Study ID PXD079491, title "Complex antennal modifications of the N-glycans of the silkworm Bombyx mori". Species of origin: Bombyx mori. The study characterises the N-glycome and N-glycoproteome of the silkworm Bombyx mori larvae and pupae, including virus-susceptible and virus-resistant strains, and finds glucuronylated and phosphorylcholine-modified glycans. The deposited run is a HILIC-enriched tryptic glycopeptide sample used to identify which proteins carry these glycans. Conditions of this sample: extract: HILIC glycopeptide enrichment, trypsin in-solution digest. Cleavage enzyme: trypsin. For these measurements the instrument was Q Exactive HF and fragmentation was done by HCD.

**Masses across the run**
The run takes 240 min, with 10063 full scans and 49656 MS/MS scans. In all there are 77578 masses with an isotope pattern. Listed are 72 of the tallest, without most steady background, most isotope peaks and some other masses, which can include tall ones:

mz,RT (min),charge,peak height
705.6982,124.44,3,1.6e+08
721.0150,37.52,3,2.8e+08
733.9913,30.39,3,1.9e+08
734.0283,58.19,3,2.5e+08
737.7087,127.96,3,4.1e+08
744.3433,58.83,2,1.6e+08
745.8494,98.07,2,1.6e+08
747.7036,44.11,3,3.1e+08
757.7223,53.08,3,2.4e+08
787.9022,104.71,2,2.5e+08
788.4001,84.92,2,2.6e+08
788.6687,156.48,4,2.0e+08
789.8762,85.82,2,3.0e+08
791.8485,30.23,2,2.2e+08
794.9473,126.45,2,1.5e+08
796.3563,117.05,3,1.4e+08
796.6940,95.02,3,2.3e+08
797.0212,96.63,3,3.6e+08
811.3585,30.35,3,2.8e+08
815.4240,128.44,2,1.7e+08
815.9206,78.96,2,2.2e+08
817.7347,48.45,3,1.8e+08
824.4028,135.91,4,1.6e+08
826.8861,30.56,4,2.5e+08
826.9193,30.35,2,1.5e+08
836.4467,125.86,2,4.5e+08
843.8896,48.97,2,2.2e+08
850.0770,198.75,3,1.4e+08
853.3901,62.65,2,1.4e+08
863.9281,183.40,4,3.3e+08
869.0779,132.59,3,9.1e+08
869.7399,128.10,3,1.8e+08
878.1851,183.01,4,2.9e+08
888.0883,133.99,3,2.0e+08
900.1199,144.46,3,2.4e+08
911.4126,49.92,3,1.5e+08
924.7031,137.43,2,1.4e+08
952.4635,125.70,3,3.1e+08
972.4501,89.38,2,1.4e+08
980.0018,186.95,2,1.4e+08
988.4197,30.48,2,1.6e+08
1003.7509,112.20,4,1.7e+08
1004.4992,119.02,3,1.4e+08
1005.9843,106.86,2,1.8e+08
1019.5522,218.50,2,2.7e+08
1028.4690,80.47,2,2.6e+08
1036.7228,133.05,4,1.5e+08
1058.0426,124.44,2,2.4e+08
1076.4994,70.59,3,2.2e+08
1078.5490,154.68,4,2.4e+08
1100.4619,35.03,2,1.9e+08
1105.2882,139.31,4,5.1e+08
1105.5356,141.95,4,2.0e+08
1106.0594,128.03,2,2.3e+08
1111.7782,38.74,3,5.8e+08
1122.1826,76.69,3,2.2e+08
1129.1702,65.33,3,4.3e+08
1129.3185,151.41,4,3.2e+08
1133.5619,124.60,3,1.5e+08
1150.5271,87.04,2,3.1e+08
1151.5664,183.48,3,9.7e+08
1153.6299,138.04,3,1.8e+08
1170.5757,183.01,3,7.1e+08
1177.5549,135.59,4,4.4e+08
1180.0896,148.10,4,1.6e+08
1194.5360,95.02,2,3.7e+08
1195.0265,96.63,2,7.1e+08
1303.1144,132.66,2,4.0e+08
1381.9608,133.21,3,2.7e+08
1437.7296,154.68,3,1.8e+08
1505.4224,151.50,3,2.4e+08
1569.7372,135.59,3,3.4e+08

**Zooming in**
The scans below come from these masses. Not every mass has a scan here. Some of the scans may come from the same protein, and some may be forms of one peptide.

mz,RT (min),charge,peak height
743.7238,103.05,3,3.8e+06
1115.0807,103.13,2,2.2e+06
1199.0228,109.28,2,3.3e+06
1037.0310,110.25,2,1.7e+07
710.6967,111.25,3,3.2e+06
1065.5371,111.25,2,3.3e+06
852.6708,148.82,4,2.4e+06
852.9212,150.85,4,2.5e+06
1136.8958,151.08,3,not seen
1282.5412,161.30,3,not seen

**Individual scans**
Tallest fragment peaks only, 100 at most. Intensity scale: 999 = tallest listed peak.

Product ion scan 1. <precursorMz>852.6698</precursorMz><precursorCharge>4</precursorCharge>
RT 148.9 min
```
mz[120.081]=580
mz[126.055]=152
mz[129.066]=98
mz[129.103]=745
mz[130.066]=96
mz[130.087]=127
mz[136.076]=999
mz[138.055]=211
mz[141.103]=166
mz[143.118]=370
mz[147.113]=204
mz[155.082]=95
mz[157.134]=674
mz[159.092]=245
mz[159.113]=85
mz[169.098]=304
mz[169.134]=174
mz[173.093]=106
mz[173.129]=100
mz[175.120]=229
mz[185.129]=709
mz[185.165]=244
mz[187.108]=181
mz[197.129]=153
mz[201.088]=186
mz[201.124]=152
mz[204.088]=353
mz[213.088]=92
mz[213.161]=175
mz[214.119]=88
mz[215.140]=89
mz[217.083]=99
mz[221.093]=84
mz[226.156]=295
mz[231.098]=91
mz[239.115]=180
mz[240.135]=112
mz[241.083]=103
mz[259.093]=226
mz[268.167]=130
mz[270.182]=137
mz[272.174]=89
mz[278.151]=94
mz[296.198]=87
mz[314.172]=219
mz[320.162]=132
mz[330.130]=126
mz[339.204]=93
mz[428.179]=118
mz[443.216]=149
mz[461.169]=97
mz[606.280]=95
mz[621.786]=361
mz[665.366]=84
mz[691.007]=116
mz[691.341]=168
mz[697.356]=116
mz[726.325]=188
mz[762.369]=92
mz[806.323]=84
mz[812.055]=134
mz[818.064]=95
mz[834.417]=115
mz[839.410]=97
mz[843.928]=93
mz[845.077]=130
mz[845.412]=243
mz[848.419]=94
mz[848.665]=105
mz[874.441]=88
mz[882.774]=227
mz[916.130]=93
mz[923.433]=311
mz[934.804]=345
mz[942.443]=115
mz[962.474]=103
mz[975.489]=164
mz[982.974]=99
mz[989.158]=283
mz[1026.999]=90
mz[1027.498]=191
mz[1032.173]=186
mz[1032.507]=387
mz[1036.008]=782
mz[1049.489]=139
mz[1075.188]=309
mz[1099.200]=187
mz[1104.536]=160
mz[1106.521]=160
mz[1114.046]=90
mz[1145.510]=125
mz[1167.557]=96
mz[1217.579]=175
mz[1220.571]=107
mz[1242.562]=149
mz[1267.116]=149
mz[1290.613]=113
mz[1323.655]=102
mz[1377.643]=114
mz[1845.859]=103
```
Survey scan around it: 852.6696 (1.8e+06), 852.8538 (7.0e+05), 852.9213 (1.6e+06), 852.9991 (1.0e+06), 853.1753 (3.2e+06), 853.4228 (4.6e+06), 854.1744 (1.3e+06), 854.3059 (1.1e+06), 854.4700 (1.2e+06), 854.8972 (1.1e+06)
Top candidate: LAEEYGVIVTFDPKPVQDWNGSGAHTNFSTK (confident, 99%)
Source protein: Glutamine synthetase (A0A8R1WJA3)
Labelled peaks:
136.076	Imm-Y
1036.008	y19^2+
129.103	y1-18
185.129	b2
157.134	a2
120.081	Imm-F
1032.507	y28^3+ iso1
934.804	y26^3+
923.433	y17^2+
1075.188	y29^3+
226.156	internal PK
989.158	y27^3+
185.165	internal VI-28
845.412	y23^3+ iso1
882.774	y24^3+
259.093	internal EE
314.172	b3
147.113	y1
1027.498	y19-17^2+
1032.173	y28^3+
201.088	internal AE
239.115	internal HT
213.161	internal VI
1217.579	y22^2+
169.134	internal PV-28
691.341	y19^3+ iso1
1106.521	y11
197.129	internal PV
201.124	internal VT
443.216	b4
1267.116	y23^2+
270.182	internal GVI
812.055	y22^3+
320.162	internal YGV
845.077	y23^3+
130.087	y1-17
330.130	internal AEE
697.356	y6
691.007	y19^3+
834.417	y7
1220.571	y12
173.093	internal AE-28
848.665	precursor-17^4+ iso1
962.474	y9
241.083	internal EE-18
1845.859	y17
1323.655	y24^2+
173.129	internal VT-28
129.066	internal GA
606.280	b5
848.419	precursor-17^4+
213.088	internal DP
762.369	b7
231.098	internal EE-28
1026.999	y19-18^2+
665.366	internal PKPVQD
221.093	internal YG

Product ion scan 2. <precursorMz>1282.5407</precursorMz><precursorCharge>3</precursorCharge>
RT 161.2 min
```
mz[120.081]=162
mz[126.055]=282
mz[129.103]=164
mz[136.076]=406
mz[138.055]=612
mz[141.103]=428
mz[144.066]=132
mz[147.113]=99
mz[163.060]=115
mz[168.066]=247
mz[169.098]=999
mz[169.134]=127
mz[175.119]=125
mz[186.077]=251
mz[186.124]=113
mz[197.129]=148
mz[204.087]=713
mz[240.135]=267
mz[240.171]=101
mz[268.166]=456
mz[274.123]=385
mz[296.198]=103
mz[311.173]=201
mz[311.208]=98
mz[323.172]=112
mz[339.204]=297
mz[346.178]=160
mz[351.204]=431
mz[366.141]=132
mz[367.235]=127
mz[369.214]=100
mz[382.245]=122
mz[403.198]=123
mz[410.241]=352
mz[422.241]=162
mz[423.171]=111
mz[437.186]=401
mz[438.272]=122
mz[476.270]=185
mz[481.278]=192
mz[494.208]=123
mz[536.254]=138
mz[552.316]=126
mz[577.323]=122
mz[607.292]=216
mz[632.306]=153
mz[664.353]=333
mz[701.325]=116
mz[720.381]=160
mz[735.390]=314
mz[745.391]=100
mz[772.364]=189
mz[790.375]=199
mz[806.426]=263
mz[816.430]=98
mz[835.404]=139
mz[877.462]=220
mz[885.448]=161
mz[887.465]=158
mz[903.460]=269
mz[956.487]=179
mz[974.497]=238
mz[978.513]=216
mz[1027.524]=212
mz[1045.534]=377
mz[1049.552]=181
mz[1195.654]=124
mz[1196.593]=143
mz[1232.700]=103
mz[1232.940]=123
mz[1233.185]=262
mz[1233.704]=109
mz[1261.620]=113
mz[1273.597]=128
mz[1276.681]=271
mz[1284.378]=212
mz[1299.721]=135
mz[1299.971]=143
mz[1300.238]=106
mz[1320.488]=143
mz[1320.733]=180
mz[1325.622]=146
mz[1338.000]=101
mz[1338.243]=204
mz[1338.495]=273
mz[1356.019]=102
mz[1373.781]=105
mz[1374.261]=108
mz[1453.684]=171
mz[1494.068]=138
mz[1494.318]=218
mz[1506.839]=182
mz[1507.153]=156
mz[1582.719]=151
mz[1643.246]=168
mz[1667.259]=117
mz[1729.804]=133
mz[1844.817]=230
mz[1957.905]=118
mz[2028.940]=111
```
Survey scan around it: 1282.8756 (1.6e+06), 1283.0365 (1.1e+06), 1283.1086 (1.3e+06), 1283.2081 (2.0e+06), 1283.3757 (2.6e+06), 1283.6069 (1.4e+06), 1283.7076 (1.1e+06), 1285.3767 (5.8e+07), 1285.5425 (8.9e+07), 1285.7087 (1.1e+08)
Top candidate: unassigned
Seems to contain ions of: LC[Carbamidomethyl]YVALDFEQEM[Oxidation]ATAAASTSLEK, 2+, precursor 1282.61. Ions: y1 147.113, b2 274.123, b3 437.186, y4 476.270, b4 536.254, y5 577.323, b5 607.292, y6 664.353, y7 735.390, y8 806.426, b7 835.404, y9 877.462, y10 978.513, y11 1049.552, y13 1325.622, y14 1453.684, y15 1582.719, y16 1729.804, y17 1844.817, y18 1957.905, y19 2028.940

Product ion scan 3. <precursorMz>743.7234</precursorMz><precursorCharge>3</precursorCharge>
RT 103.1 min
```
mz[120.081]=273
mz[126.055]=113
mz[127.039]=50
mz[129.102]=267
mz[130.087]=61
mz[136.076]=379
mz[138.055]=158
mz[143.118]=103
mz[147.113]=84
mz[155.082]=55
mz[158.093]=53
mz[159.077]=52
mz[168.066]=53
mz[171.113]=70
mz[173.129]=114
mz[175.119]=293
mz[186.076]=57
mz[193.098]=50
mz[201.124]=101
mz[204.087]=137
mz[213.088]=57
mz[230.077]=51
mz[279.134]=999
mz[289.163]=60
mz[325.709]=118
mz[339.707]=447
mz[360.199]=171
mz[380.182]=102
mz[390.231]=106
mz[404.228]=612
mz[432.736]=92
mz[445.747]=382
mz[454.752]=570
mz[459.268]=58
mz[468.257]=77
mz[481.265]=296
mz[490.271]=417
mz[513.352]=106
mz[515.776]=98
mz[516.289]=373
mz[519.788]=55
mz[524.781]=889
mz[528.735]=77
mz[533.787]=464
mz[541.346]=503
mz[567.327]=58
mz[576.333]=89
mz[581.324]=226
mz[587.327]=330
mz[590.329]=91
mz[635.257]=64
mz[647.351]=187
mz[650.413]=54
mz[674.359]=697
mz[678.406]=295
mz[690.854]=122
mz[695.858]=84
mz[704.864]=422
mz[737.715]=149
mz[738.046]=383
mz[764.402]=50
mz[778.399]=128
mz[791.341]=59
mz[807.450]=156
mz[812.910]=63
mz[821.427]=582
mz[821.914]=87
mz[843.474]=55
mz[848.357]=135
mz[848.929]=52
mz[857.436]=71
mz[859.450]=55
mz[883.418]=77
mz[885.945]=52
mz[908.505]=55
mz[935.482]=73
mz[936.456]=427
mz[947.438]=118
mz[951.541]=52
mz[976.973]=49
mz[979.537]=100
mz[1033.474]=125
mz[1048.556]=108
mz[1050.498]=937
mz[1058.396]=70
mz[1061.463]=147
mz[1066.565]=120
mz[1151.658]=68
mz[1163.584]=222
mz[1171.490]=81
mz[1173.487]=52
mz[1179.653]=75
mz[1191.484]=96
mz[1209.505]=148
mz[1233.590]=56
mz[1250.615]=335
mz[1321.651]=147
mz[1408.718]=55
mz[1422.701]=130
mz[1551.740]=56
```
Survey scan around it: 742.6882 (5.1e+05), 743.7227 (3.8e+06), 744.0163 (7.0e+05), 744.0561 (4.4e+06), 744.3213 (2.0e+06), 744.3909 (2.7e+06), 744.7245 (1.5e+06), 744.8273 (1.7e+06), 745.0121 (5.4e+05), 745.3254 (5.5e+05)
Top candidate: RLTGLHETASINDFSAGVANR (confident, 99%)
Source protein: Glutamine synthetase (A0A8R1WJA3)
Labelled peaks:
1050.498	y10
524.781	b10-18^2+
674.359	y7
404.228	b7^2+
821.427	y8
454.752	b8^2+
541.346	b5
533.787	b10^2+
339.707	b6^2+
936.456	y9
704.864	b13^2+
490.271	b9^2+
738.046	precursor-17^3+
445.747	b8-18^2+
516.289	y5
1250.615	y12
587.327	y6
481.265	b9-18^2+
678.406	b6
175.119	y1
120.081	Imm-F
581.324	b11-18^2+
1163.584	y11
647.351	b12^2+
360.199	y3
807.450	b7
737.715	precursor-18^3+
1321.651	y13
1422.701	y14
778.399	b14^2+
1033.474	y10-17
1066.565	b10
173.129	internal SI-28
1048.556	b10-18
513.352	a5
143.118	internal GL-28
201.124	internal SI
979.537	b9
590.329	b11^2+
821.914	b15^2+
695.858	b13-18^2+
1179.653	b11
935.482	b18^2+
857.436	b16^2+
171.113	internal GL
1151.658	a11
812.910	b15-18^2+
289.163	y2
459.268	y4
1233.590	y12-17
1551.740	y15
908.505	b8
1408.718	b13
650.413	a6
158.093	y1-17
159.077	internal TG
885.945	b17^2+
951.541	a9
230.077	internal ND

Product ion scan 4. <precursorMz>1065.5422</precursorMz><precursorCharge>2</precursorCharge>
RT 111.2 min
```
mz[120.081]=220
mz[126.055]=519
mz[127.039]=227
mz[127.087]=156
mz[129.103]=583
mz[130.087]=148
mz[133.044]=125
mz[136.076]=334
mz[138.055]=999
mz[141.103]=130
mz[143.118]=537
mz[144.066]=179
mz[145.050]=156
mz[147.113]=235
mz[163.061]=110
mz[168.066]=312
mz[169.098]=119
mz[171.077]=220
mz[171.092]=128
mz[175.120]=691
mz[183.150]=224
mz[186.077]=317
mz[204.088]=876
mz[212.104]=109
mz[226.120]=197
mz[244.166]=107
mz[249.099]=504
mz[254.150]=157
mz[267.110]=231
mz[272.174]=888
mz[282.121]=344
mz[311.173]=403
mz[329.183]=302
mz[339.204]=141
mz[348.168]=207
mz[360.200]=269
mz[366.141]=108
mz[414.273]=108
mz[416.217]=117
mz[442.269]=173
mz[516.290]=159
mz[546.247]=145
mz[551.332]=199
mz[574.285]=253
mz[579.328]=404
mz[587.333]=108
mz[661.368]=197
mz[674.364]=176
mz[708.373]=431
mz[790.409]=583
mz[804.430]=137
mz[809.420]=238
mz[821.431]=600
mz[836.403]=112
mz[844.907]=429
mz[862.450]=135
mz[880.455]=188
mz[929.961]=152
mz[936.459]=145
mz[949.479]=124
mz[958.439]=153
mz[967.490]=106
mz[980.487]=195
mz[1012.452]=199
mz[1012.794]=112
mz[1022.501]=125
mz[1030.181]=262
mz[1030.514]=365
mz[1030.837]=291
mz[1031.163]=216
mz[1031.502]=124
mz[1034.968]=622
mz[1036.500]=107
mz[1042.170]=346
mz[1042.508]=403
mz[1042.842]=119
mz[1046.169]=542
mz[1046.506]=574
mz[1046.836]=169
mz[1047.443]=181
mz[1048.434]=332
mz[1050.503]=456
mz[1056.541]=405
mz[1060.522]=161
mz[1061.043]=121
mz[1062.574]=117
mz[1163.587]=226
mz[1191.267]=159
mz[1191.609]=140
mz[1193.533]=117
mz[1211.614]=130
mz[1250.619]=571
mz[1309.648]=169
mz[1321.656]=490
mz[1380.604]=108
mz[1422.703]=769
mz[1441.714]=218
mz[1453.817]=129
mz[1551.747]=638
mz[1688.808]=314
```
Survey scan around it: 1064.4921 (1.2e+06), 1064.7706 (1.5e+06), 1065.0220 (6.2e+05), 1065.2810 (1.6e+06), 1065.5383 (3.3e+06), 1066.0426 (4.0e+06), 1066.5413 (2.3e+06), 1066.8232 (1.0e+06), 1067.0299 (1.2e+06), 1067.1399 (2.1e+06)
Relative to scan 3, this peptide measures about 99.08 Da lighter. Recurring here: that scan's y8, y9, y10, y11, y12, y13, y14 and y15. Moved by the same mass: scan 3's b5 to 442.269 (b4 here), b6 to 579.328 (b5 here), b7 to 708.373 (b6 here), b8 to 809.420 (b7 here), b9 to 880.455 (b8 here).
Top candidate: [Carbamidomethyl]-LTGLHETASINDFSAGVANR (fairly confident, 90%)
Source protein: Glutamine synthetase (A0A8R1WJA3)
Labelled peaks:
1422.703	y14
175.120	y1
1551.747	y15
821.431	y8
1250.619	y12
143.118	a1
1321.656	y13
1050.503	y10
708.373	b6
844.907	y16^2+
1056.541	precursor-18^2+
579.328	b5
311.173	b3-18
1688.808	y16
329.183	b3
360.200	y3
809.420	b7
1163.587	y11
120.081	Imm-F
551.332	a5
980.487	y19^2+
880.455	b8
674.364	y7
442.269	b4
1309.648	b12
516.290	y5
254.150	b2-18
929.961	y18^2+
936.459	y9
862.450	b8-18
949.479	b9-18
836.403	b16^2+
587.333	y6
414.273	a4
244.166	a2
967.490	b9

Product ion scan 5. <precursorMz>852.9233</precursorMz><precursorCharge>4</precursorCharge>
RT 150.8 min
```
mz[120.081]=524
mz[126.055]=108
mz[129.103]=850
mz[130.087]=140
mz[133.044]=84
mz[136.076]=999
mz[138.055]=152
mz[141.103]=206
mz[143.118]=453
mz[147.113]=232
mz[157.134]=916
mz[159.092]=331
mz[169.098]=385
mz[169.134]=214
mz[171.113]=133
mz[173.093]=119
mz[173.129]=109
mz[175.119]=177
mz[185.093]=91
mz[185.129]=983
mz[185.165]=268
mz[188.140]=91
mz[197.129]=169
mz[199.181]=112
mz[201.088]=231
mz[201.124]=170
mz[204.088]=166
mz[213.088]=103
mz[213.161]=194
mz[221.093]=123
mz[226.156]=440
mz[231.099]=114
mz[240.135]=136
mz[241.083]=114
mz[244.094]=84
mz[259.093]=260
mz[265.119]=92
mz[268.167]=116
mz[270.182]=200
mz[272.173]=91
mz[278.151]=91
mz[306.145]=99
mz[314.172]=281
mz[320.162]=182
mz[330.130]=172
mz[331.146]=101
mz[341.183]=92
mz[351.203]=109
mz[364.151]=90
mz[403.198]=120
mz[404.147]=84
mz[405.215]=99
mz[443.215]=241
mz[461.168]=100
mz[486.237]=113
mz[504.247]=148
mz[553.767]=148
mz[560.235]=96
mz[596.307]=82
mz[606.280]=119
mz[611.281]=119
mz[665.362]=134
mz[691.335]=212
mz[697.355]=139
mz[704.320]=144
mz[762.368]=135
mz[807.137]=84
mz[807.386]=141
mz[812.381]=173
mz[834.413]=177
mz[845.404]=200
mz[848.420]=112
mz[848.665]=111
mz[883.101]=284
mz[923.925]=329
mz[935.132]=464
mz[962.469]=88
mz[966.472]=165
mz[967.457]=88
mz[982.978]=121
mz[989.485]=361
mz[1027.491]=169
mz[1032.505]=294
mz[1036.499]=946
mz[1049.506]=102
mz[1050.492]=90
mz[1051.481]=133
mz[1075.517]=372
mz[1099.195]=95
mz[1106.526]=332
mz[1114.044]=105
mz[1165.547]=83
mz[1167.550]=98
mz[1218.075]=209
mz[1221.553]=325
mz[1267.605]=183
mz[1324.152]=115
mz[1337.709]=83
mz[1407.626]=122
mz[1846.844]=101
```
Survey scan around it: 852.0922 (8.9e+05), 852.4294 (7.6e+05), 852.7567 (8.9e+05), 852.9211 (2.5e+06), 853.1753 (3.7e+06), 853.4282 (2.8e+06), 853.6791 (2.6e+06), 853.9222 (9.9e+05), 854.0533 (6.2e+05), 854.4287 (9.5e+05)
Compared with scan 1, the neutral mass is about 1.01 Da heavier. Shared peaks include that scan's b4, b5, b7, y1, y6, y7, y9 and y11. Shifted by that mass, divided by the ion's charge: scan 1's y17 to 1846.844, y17^2+ to 923.925, y19^2+ to 1036.499, y19^3+ to 691.335, y22^2+ to 1218.075.
Top candidate: LAEEYGVIVTFDPKPVQDWN[Deamidated]GSGAHTNFSTK (confident, 99%)
Source protein: Glutamine synthetase (A0A8R1WJA3)
Labelled peaks:
136.076	Imm-Y
185.129	b2
1036.499	y19^2+
157.134	a2
129.103	y1-18
120.081	Imm-F
935.132	y26^3+
226.156	internal PK
1075.517	y29^3+
989.485	y27^3+
1106.526	y11
923.925	y17^2+
1221.553	y12
1032.505	y28^3+
883.101	y24^3+
314.172	b3
185.165	internal VI-28
259.093	internal EE
443.215	b4
147.113	y1
201.088	internal AE
169.134	internal PV-28
691.335	y19^3+
1218.075	y22^2+
270.182	internal GVI
845.404	y23^3+
213.161	internal VI
1267.605	y23^2+
320.162	internal YGV
834.413	y7
812.381	y22^3+
330.130	internal AEE
201.124	internal VT
1027.491	y19-18^2+
197.129	internal PV
553.767	y11^2+
704.320	y13^2+
130.087	y1-17
697.355	y6
762.368	b7
665.362	internal PKPVQD
221.093	internal YG
1407.626	y13
173.093	internal AE-28
606.280	b5
611.281	y12^2+
1324.152	y24^2+
241.083	internal EE-18
231.099	internal EE-28
848.420	precursor-18^4+
848.665	precursor-17^4+
173.129	internal VT-28
213.088	internal DP
1049.506	y10
1846.844	y17
1167.550	y21^2+
1099.195	y30^3+
341.183	internal DPK
185.093	internal DP-28
364.151	internal TFD
962.469	y9
244.094	internal QD
596.307	y5

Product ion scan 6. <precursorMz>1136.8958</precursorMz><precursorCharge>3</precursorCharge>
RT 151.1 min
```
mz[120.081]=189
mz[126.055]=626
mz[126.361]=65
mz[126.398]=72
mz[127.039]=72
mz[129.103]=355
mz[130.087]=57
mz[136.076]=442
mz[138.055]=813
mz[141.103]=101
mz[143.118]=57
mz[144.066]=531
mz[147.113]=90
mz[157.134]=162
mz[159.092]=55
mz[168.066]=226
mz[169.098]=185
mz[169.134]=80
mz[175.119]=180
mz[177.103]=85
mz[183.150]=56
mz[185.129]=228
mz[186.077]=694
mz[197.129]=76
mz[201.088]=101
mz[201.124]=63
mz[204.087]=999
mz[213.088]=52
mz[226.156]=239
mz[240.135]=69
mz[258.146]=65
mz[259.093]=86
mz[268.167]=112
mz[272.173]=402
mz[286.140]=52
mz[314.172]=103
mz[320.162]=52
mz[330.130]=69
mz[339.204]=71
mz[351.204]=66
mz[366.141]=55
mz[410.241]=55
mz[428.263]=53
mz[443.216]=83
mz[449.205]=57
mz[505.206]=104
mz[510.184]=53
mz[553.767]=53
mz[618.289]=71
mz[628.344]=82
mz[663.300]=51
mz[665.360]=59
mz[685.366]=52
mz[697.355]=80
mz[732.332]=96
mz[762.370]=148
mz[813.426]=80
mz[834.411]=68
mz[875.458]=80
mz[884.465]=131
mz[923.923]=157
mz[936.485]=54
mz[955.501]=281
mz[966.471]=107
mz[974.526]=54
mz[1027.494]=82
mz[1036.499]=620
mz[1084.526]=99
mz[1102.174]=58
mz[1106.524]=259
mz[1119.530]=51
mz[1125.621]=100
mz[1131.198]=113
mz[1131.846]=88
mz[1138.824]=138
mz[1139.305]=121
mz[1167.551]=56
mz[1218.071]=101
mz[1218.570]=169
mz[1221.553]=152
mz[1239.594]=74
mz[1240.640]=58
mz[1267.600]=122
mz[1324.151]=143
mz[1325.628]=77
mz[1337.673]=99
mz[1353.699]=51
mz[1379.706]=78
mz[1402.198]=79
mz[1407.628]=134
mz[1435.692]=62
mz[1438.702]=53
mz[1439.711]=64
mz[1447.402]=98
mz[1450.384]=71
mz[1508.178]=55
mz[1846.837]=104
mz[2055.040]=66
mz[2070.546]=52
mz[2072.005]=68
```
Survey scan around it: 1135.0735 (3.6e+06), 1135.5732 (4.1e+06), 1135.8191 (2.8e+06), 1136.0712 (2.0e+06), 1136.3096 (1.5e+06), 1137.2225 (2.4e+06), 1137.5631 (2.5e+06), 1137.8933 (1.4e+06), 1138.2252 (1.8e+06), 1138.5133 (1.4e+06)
The same neutral mass as scan 5, in a different charge state and at about the same time. Shared peaks include scan 5's y13, y17, y17^2+, y19^2+, y21^2+, y22^2+, y23^2+ and y24^2+.
Top candidate: LAEEYGVIVTFDPKPVQDWN[Deamidated]GSGAHTNFSTK (confident, 99%)
Source protein: Glutamine synthetase (A0A8R1WJA3)
Labelled peaks:
1036.499	y19^2+
136.076	Imm-Y
129.103	y1-18
1106.524	y11
185.129	b2
120.081	Imm-F
1218.570	y22^2+ iso1
157.134	a2
923.923	y17^2+
1221.553	y12
762.370	b7
1324.151	y24^2+
1407.628	y13
1267.600	y23^2+
1131.198	precursor-17^3+
1846.837	y17
314.172	b3
1218.071	y22^2+
1337.673	b12
147.113	y1
443.216	b4
1027.494	y19-18^2+
697.355	y6
875.458	b8
1402.198	y26^2+
330.130	internal AEE
2072.005	y19
834.411	y7
665.360	internal PKPVQD
130.087	y1-17
449.205	internal EYGV
1167.551	y21^2+
159.092	y3-18^2+
974.526	b9
553.767	y11^2+
320.162	internal YGV
663.300	b6

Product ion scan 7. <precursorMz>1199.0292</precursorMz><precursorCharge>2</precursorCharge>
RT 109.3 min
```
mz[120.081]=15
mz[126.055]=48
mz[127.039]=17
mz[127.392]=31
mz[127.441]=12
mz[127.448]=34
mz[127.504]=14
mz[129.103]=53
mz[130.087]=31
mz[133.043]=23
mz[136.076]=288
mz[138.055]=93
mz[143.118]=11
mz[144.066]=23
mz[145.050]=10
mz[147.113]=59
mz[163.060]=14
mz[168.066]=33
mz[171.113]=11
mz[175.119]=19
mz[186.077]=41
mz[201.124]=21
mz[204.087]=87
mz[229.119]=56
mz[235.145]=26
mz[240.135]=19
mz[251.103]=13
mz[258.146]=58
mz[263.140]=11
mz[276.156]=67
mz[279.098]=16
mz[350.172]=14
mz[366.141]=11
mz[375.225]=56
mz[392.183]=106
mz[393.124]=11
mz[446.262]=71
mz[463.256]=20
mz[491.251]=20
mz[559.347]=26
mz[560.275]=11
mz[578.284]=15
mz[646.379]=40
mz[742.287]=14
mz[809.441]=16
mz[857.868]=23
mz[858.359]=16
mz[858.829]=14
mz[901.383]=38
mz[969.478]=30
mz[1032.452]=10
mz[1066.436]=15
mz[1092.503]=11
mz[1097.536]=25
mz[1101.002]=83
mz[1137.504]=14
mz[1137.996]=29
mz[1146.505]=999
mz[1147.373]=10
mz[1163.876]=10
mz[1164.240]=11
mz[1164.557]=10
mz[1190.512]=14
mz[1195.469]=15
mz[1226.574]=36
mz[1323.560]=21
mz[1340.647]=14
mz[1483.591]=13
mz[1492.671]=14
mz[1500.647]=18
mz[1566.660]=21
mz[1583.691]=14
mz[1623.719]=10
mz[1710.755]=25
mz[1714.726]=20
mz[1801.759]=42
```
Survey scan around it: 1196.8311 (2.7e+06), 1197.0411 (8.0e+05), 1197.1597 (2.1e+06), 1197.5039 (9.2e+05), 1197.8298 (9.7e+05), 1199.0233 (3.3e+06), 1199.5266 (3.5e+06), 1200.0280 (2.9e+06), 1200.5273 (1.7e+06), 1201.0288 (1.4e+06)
Top candidate: no confident match

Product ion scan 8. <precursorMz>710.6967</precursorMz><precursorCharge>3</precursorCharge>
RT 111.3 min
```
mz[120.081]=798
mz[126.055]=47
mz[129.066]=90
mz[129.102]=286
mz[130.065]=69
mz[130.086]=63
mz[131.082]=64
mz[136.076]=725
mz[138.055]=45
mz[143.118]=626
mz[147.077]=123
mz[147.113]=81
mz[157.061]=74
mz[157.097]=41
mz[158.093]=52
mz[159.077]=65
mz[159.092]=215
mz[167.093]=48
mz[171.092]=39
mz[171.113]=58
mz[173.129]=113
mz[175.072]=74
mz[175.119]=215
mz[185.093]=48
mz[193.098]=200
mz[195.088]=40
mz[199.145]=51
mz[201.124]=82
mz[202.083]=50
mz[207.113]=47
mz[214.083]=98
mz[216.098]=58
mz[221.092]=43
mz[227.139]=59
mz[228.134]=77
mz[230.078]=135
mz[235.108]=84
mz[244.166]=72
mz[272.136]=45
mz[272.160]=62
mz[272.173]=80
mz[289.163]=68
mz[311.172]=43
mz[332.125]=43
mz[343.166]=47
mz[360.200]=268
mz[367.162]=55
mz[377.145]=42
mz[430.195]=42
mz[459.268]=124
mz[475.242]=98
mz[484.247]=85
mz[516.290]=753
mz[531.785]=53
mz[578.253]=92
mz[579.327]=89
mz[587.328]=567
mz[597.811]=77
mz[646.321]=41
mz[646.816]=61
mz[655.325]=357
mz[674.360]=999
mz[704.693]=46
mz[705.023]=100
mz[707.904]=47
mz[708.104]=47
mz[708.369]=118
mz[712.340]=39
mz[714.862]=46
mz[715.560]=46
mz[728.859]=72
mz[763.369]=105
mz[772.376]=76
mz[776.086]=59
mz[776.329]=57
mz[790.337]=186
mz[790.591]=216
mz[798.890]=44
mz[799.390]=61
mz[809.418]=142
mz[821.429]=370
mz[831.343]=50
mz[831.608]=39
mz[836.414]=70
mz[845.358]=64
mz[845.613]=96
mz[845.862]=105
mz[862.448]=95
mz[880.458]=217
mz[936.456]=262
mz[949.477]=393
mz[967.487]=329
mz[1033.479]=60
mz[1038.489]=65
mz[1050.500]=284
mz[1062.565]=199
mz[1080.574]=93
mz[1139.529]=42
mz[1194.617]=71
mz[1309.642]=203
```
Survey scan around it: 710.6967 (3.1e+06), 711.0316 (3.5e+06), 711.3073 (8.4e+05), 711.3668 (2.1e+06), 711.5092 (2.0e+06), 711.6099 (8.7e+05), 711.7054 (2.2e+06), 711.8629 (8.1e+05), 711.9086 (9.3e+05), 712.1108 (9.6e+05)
Same neutral mass as scan 4, at another charge and at about the same time. Recurring here: that scan's y1, y3, y5, y6, y7, y8, y9 and y10.
Top candidate: [Carbamidomethyl]-LTGLHETASINDFSAGVANR (tentative, 60%); or anything else (tentative, 40%)
Source protein: Glutamine synthetase (A0A8R1WJA3), if the peptide is right
Labelled peaks:
674.360	y7
120.081	Imm-F
516.290	y5
143.118	a1
587.328	y6
949.477	b9-18
821.429	y8
655.325	b12^2+
967.487	b9
129.102	internal GV-28
1050.500	y10
360.200	y3
936.456	y9
880.458	b8
175.119	y1
1309.642	b12
1062.565	b10-18
809.418	b7
230.078	internal ND
459.268	y4
708.369	b6
173.129	internal SI-28
763.369	b14-18^2+
705.023	precursor-17^3+
475.242	b9-18^2+
862.448	b8-18
1080.574	b10
129.066	internal AG
579.327	b5
484.247	b9^2+
235.108	internal FS
201.124	internal SI
228.134	internal IN
597.811	b11^2+
772.376	b14^2+
728.859	b13^2+
244.166	a2
1194.617	b11
289.163	y2
159.077	internal TG
131.082	internal TG-28
272.160	b2
646.816	b12-17^2+
799.390	b15-18^2+ iso1
1033.479	y10-17
216.098	internal SAG
171.113	b1
531.785	b10-18^2+
158.093	y1-17
202.083	internal ND-28
207.113	internal FS-28
704.693	precursor-18^3+
272.136	y2-17
798.890	b15-18^2+
311.172	b3-18
430.195	internal SIND
377.145	internal NDF
157.097	internal GV
646.321	b12-18^2+

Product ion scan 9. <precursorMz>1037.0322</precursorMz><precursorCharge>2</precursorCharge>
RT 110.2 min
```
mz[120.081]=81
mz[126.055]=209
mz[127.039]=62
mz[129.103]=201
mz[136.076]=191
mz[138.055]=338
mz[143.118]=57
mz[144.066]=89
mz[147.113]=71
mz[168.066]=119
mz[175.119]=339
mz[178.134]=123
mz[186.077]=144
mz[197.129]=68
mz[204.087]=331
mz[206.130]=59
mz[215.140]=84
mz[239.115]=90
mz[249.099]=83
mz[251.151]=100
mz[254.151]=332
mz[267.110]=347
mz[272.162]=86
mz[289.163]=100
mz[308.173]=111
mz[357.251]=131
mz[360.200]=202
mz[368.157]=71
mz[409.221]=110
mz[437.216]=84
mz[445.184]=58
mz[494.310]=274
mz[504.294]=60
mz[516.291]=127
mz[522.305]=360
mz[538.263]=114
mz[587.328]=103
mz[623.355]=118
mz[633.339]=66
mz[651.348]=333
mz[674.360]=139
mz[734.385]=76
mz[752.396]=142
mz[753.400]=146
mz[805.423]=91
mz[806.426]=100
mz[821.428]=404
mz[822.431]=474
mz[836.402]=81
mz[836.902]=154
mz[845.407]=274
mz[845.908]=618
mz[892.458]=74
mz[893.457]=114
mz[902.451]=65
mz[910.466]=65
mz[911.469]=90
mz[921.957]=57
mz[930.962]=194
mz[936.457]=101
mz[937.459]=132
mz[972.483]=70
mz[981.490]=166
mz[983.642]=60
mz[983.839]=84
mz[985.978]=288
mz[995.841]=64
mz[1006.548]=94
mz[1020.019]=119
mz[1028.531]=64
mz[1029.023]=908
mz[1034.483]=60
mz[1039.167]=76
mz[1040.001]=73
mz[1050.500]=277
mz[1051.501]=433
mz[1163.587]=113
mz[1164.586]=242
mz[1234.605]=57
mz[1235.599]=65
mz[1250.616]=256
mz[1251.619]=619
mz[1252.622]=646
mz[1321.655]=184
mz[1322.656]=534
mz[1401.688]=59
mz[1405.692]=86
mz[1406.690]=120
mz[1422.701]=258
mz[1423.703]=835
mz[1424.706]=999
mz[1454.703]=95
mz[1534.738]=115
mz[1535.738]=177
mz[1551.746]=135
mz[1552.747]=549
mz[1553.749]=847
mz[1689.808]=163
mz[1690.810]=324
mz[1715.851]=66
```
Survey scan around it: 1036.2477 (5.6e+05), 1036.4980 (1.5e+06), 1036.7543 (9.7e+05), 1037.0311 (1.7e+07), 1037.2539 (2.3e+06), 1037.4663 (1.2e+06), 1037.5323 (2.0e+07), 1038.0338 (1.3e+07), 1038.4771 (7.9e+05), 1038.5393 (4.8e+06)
Relative to scan 4, the neutral mass is about 57.02 Da lighter. Shared peaks include that scan's y8, y9, y10, y11, y12, y13, y14 and y15. Shifted by that mass: that scan's b3 to 272.162, b5 to 522.305, b6 to 651.348, b7 to 752.396, b9 to 910.466.
Top candidate: LTGLHETASINDFSAGVANR (confident, 99%)
Source protein: Glutamine synthetase (A0A8R1WJA3)
Labelled peaks:
1252.622	b12
821.428	y8
522.305	b5
175.119	y1
651.348	b6
254.151	b3-18
1050.500	y10
494.310	a5
1422.701	y14
1250.616	y12
360.200	y3
1321.655	y13
752.396	b7
674.360	y7
1551.746	y15
516.291	y5
623.355	a6
1163.587	y11
308.173	internal GLH
409.221	internal TGLH
587.328	y6
936.457	y9
289.163	y2
805.423	b8-18
272.162	b3
215.140	b2
437.216	internal GLHE
120.081	Imm-F
734.385	b7-18
892.458	b9-18
368.157	internal HET
197.129	b2-18
633.339	b6-18
1235.599	b12-17
910.466	b9
504.294	b5-18
1234.605	b12-18

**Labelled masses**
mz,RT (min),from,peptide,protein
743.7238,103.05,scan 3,RLTGLHETASINDFSAGVANR,Glutamine synthetase (A0A8R1WJA3)
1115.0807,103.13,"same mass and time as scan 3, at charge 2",RLTGLHETASINDFSAGVANR,Glutamine synthetase (A0A8R1WJA3)
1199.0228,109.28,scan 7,unknown,-
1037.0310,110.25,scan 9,LTGLHETASINDFSAGVANR,Glutamine synthetase (A0A8R1WJA3)
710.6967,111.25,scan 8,[Carbamidomethyl]-LTGLHETASINDFSAGVANR (uncertain),"Glutamine synthetase (A0A8R1WJA3), if the peptide is right"
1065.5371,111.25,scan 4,[Carbamidomethyl]-LTGLHETASINDFSAGVANR,Glutamine synthetase (A0A8R1WJA3)
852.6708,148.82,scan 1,LAEEYGVIVTFDPKPVQDWNGSGAHTNFSTK,Glutamine synthetase (A0A8R1WJA3)
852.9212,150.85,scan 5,LAEEYGVIVTFDPKPVQDWN[Deamidated]GSGAHTNFSTK,Glutamine synthetase (A0A8R1WJA3)
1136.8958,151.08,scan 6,LAEEYGVIVTFDPKPVQDWN[Deamidated]GSGAHTNFSTK,Glutamine synthetase (A0A8R1WJA3)
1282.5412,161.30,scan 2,unknown,-

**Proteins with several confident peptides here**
- Scans 1, 3, 4, 5, 6 and 9: 3 peptides of Glutamine synthetase (A0A8R1WJA3). These scans cover residues 317-347 and 387-407 of its 451 residues. Scan 8 may belong here too.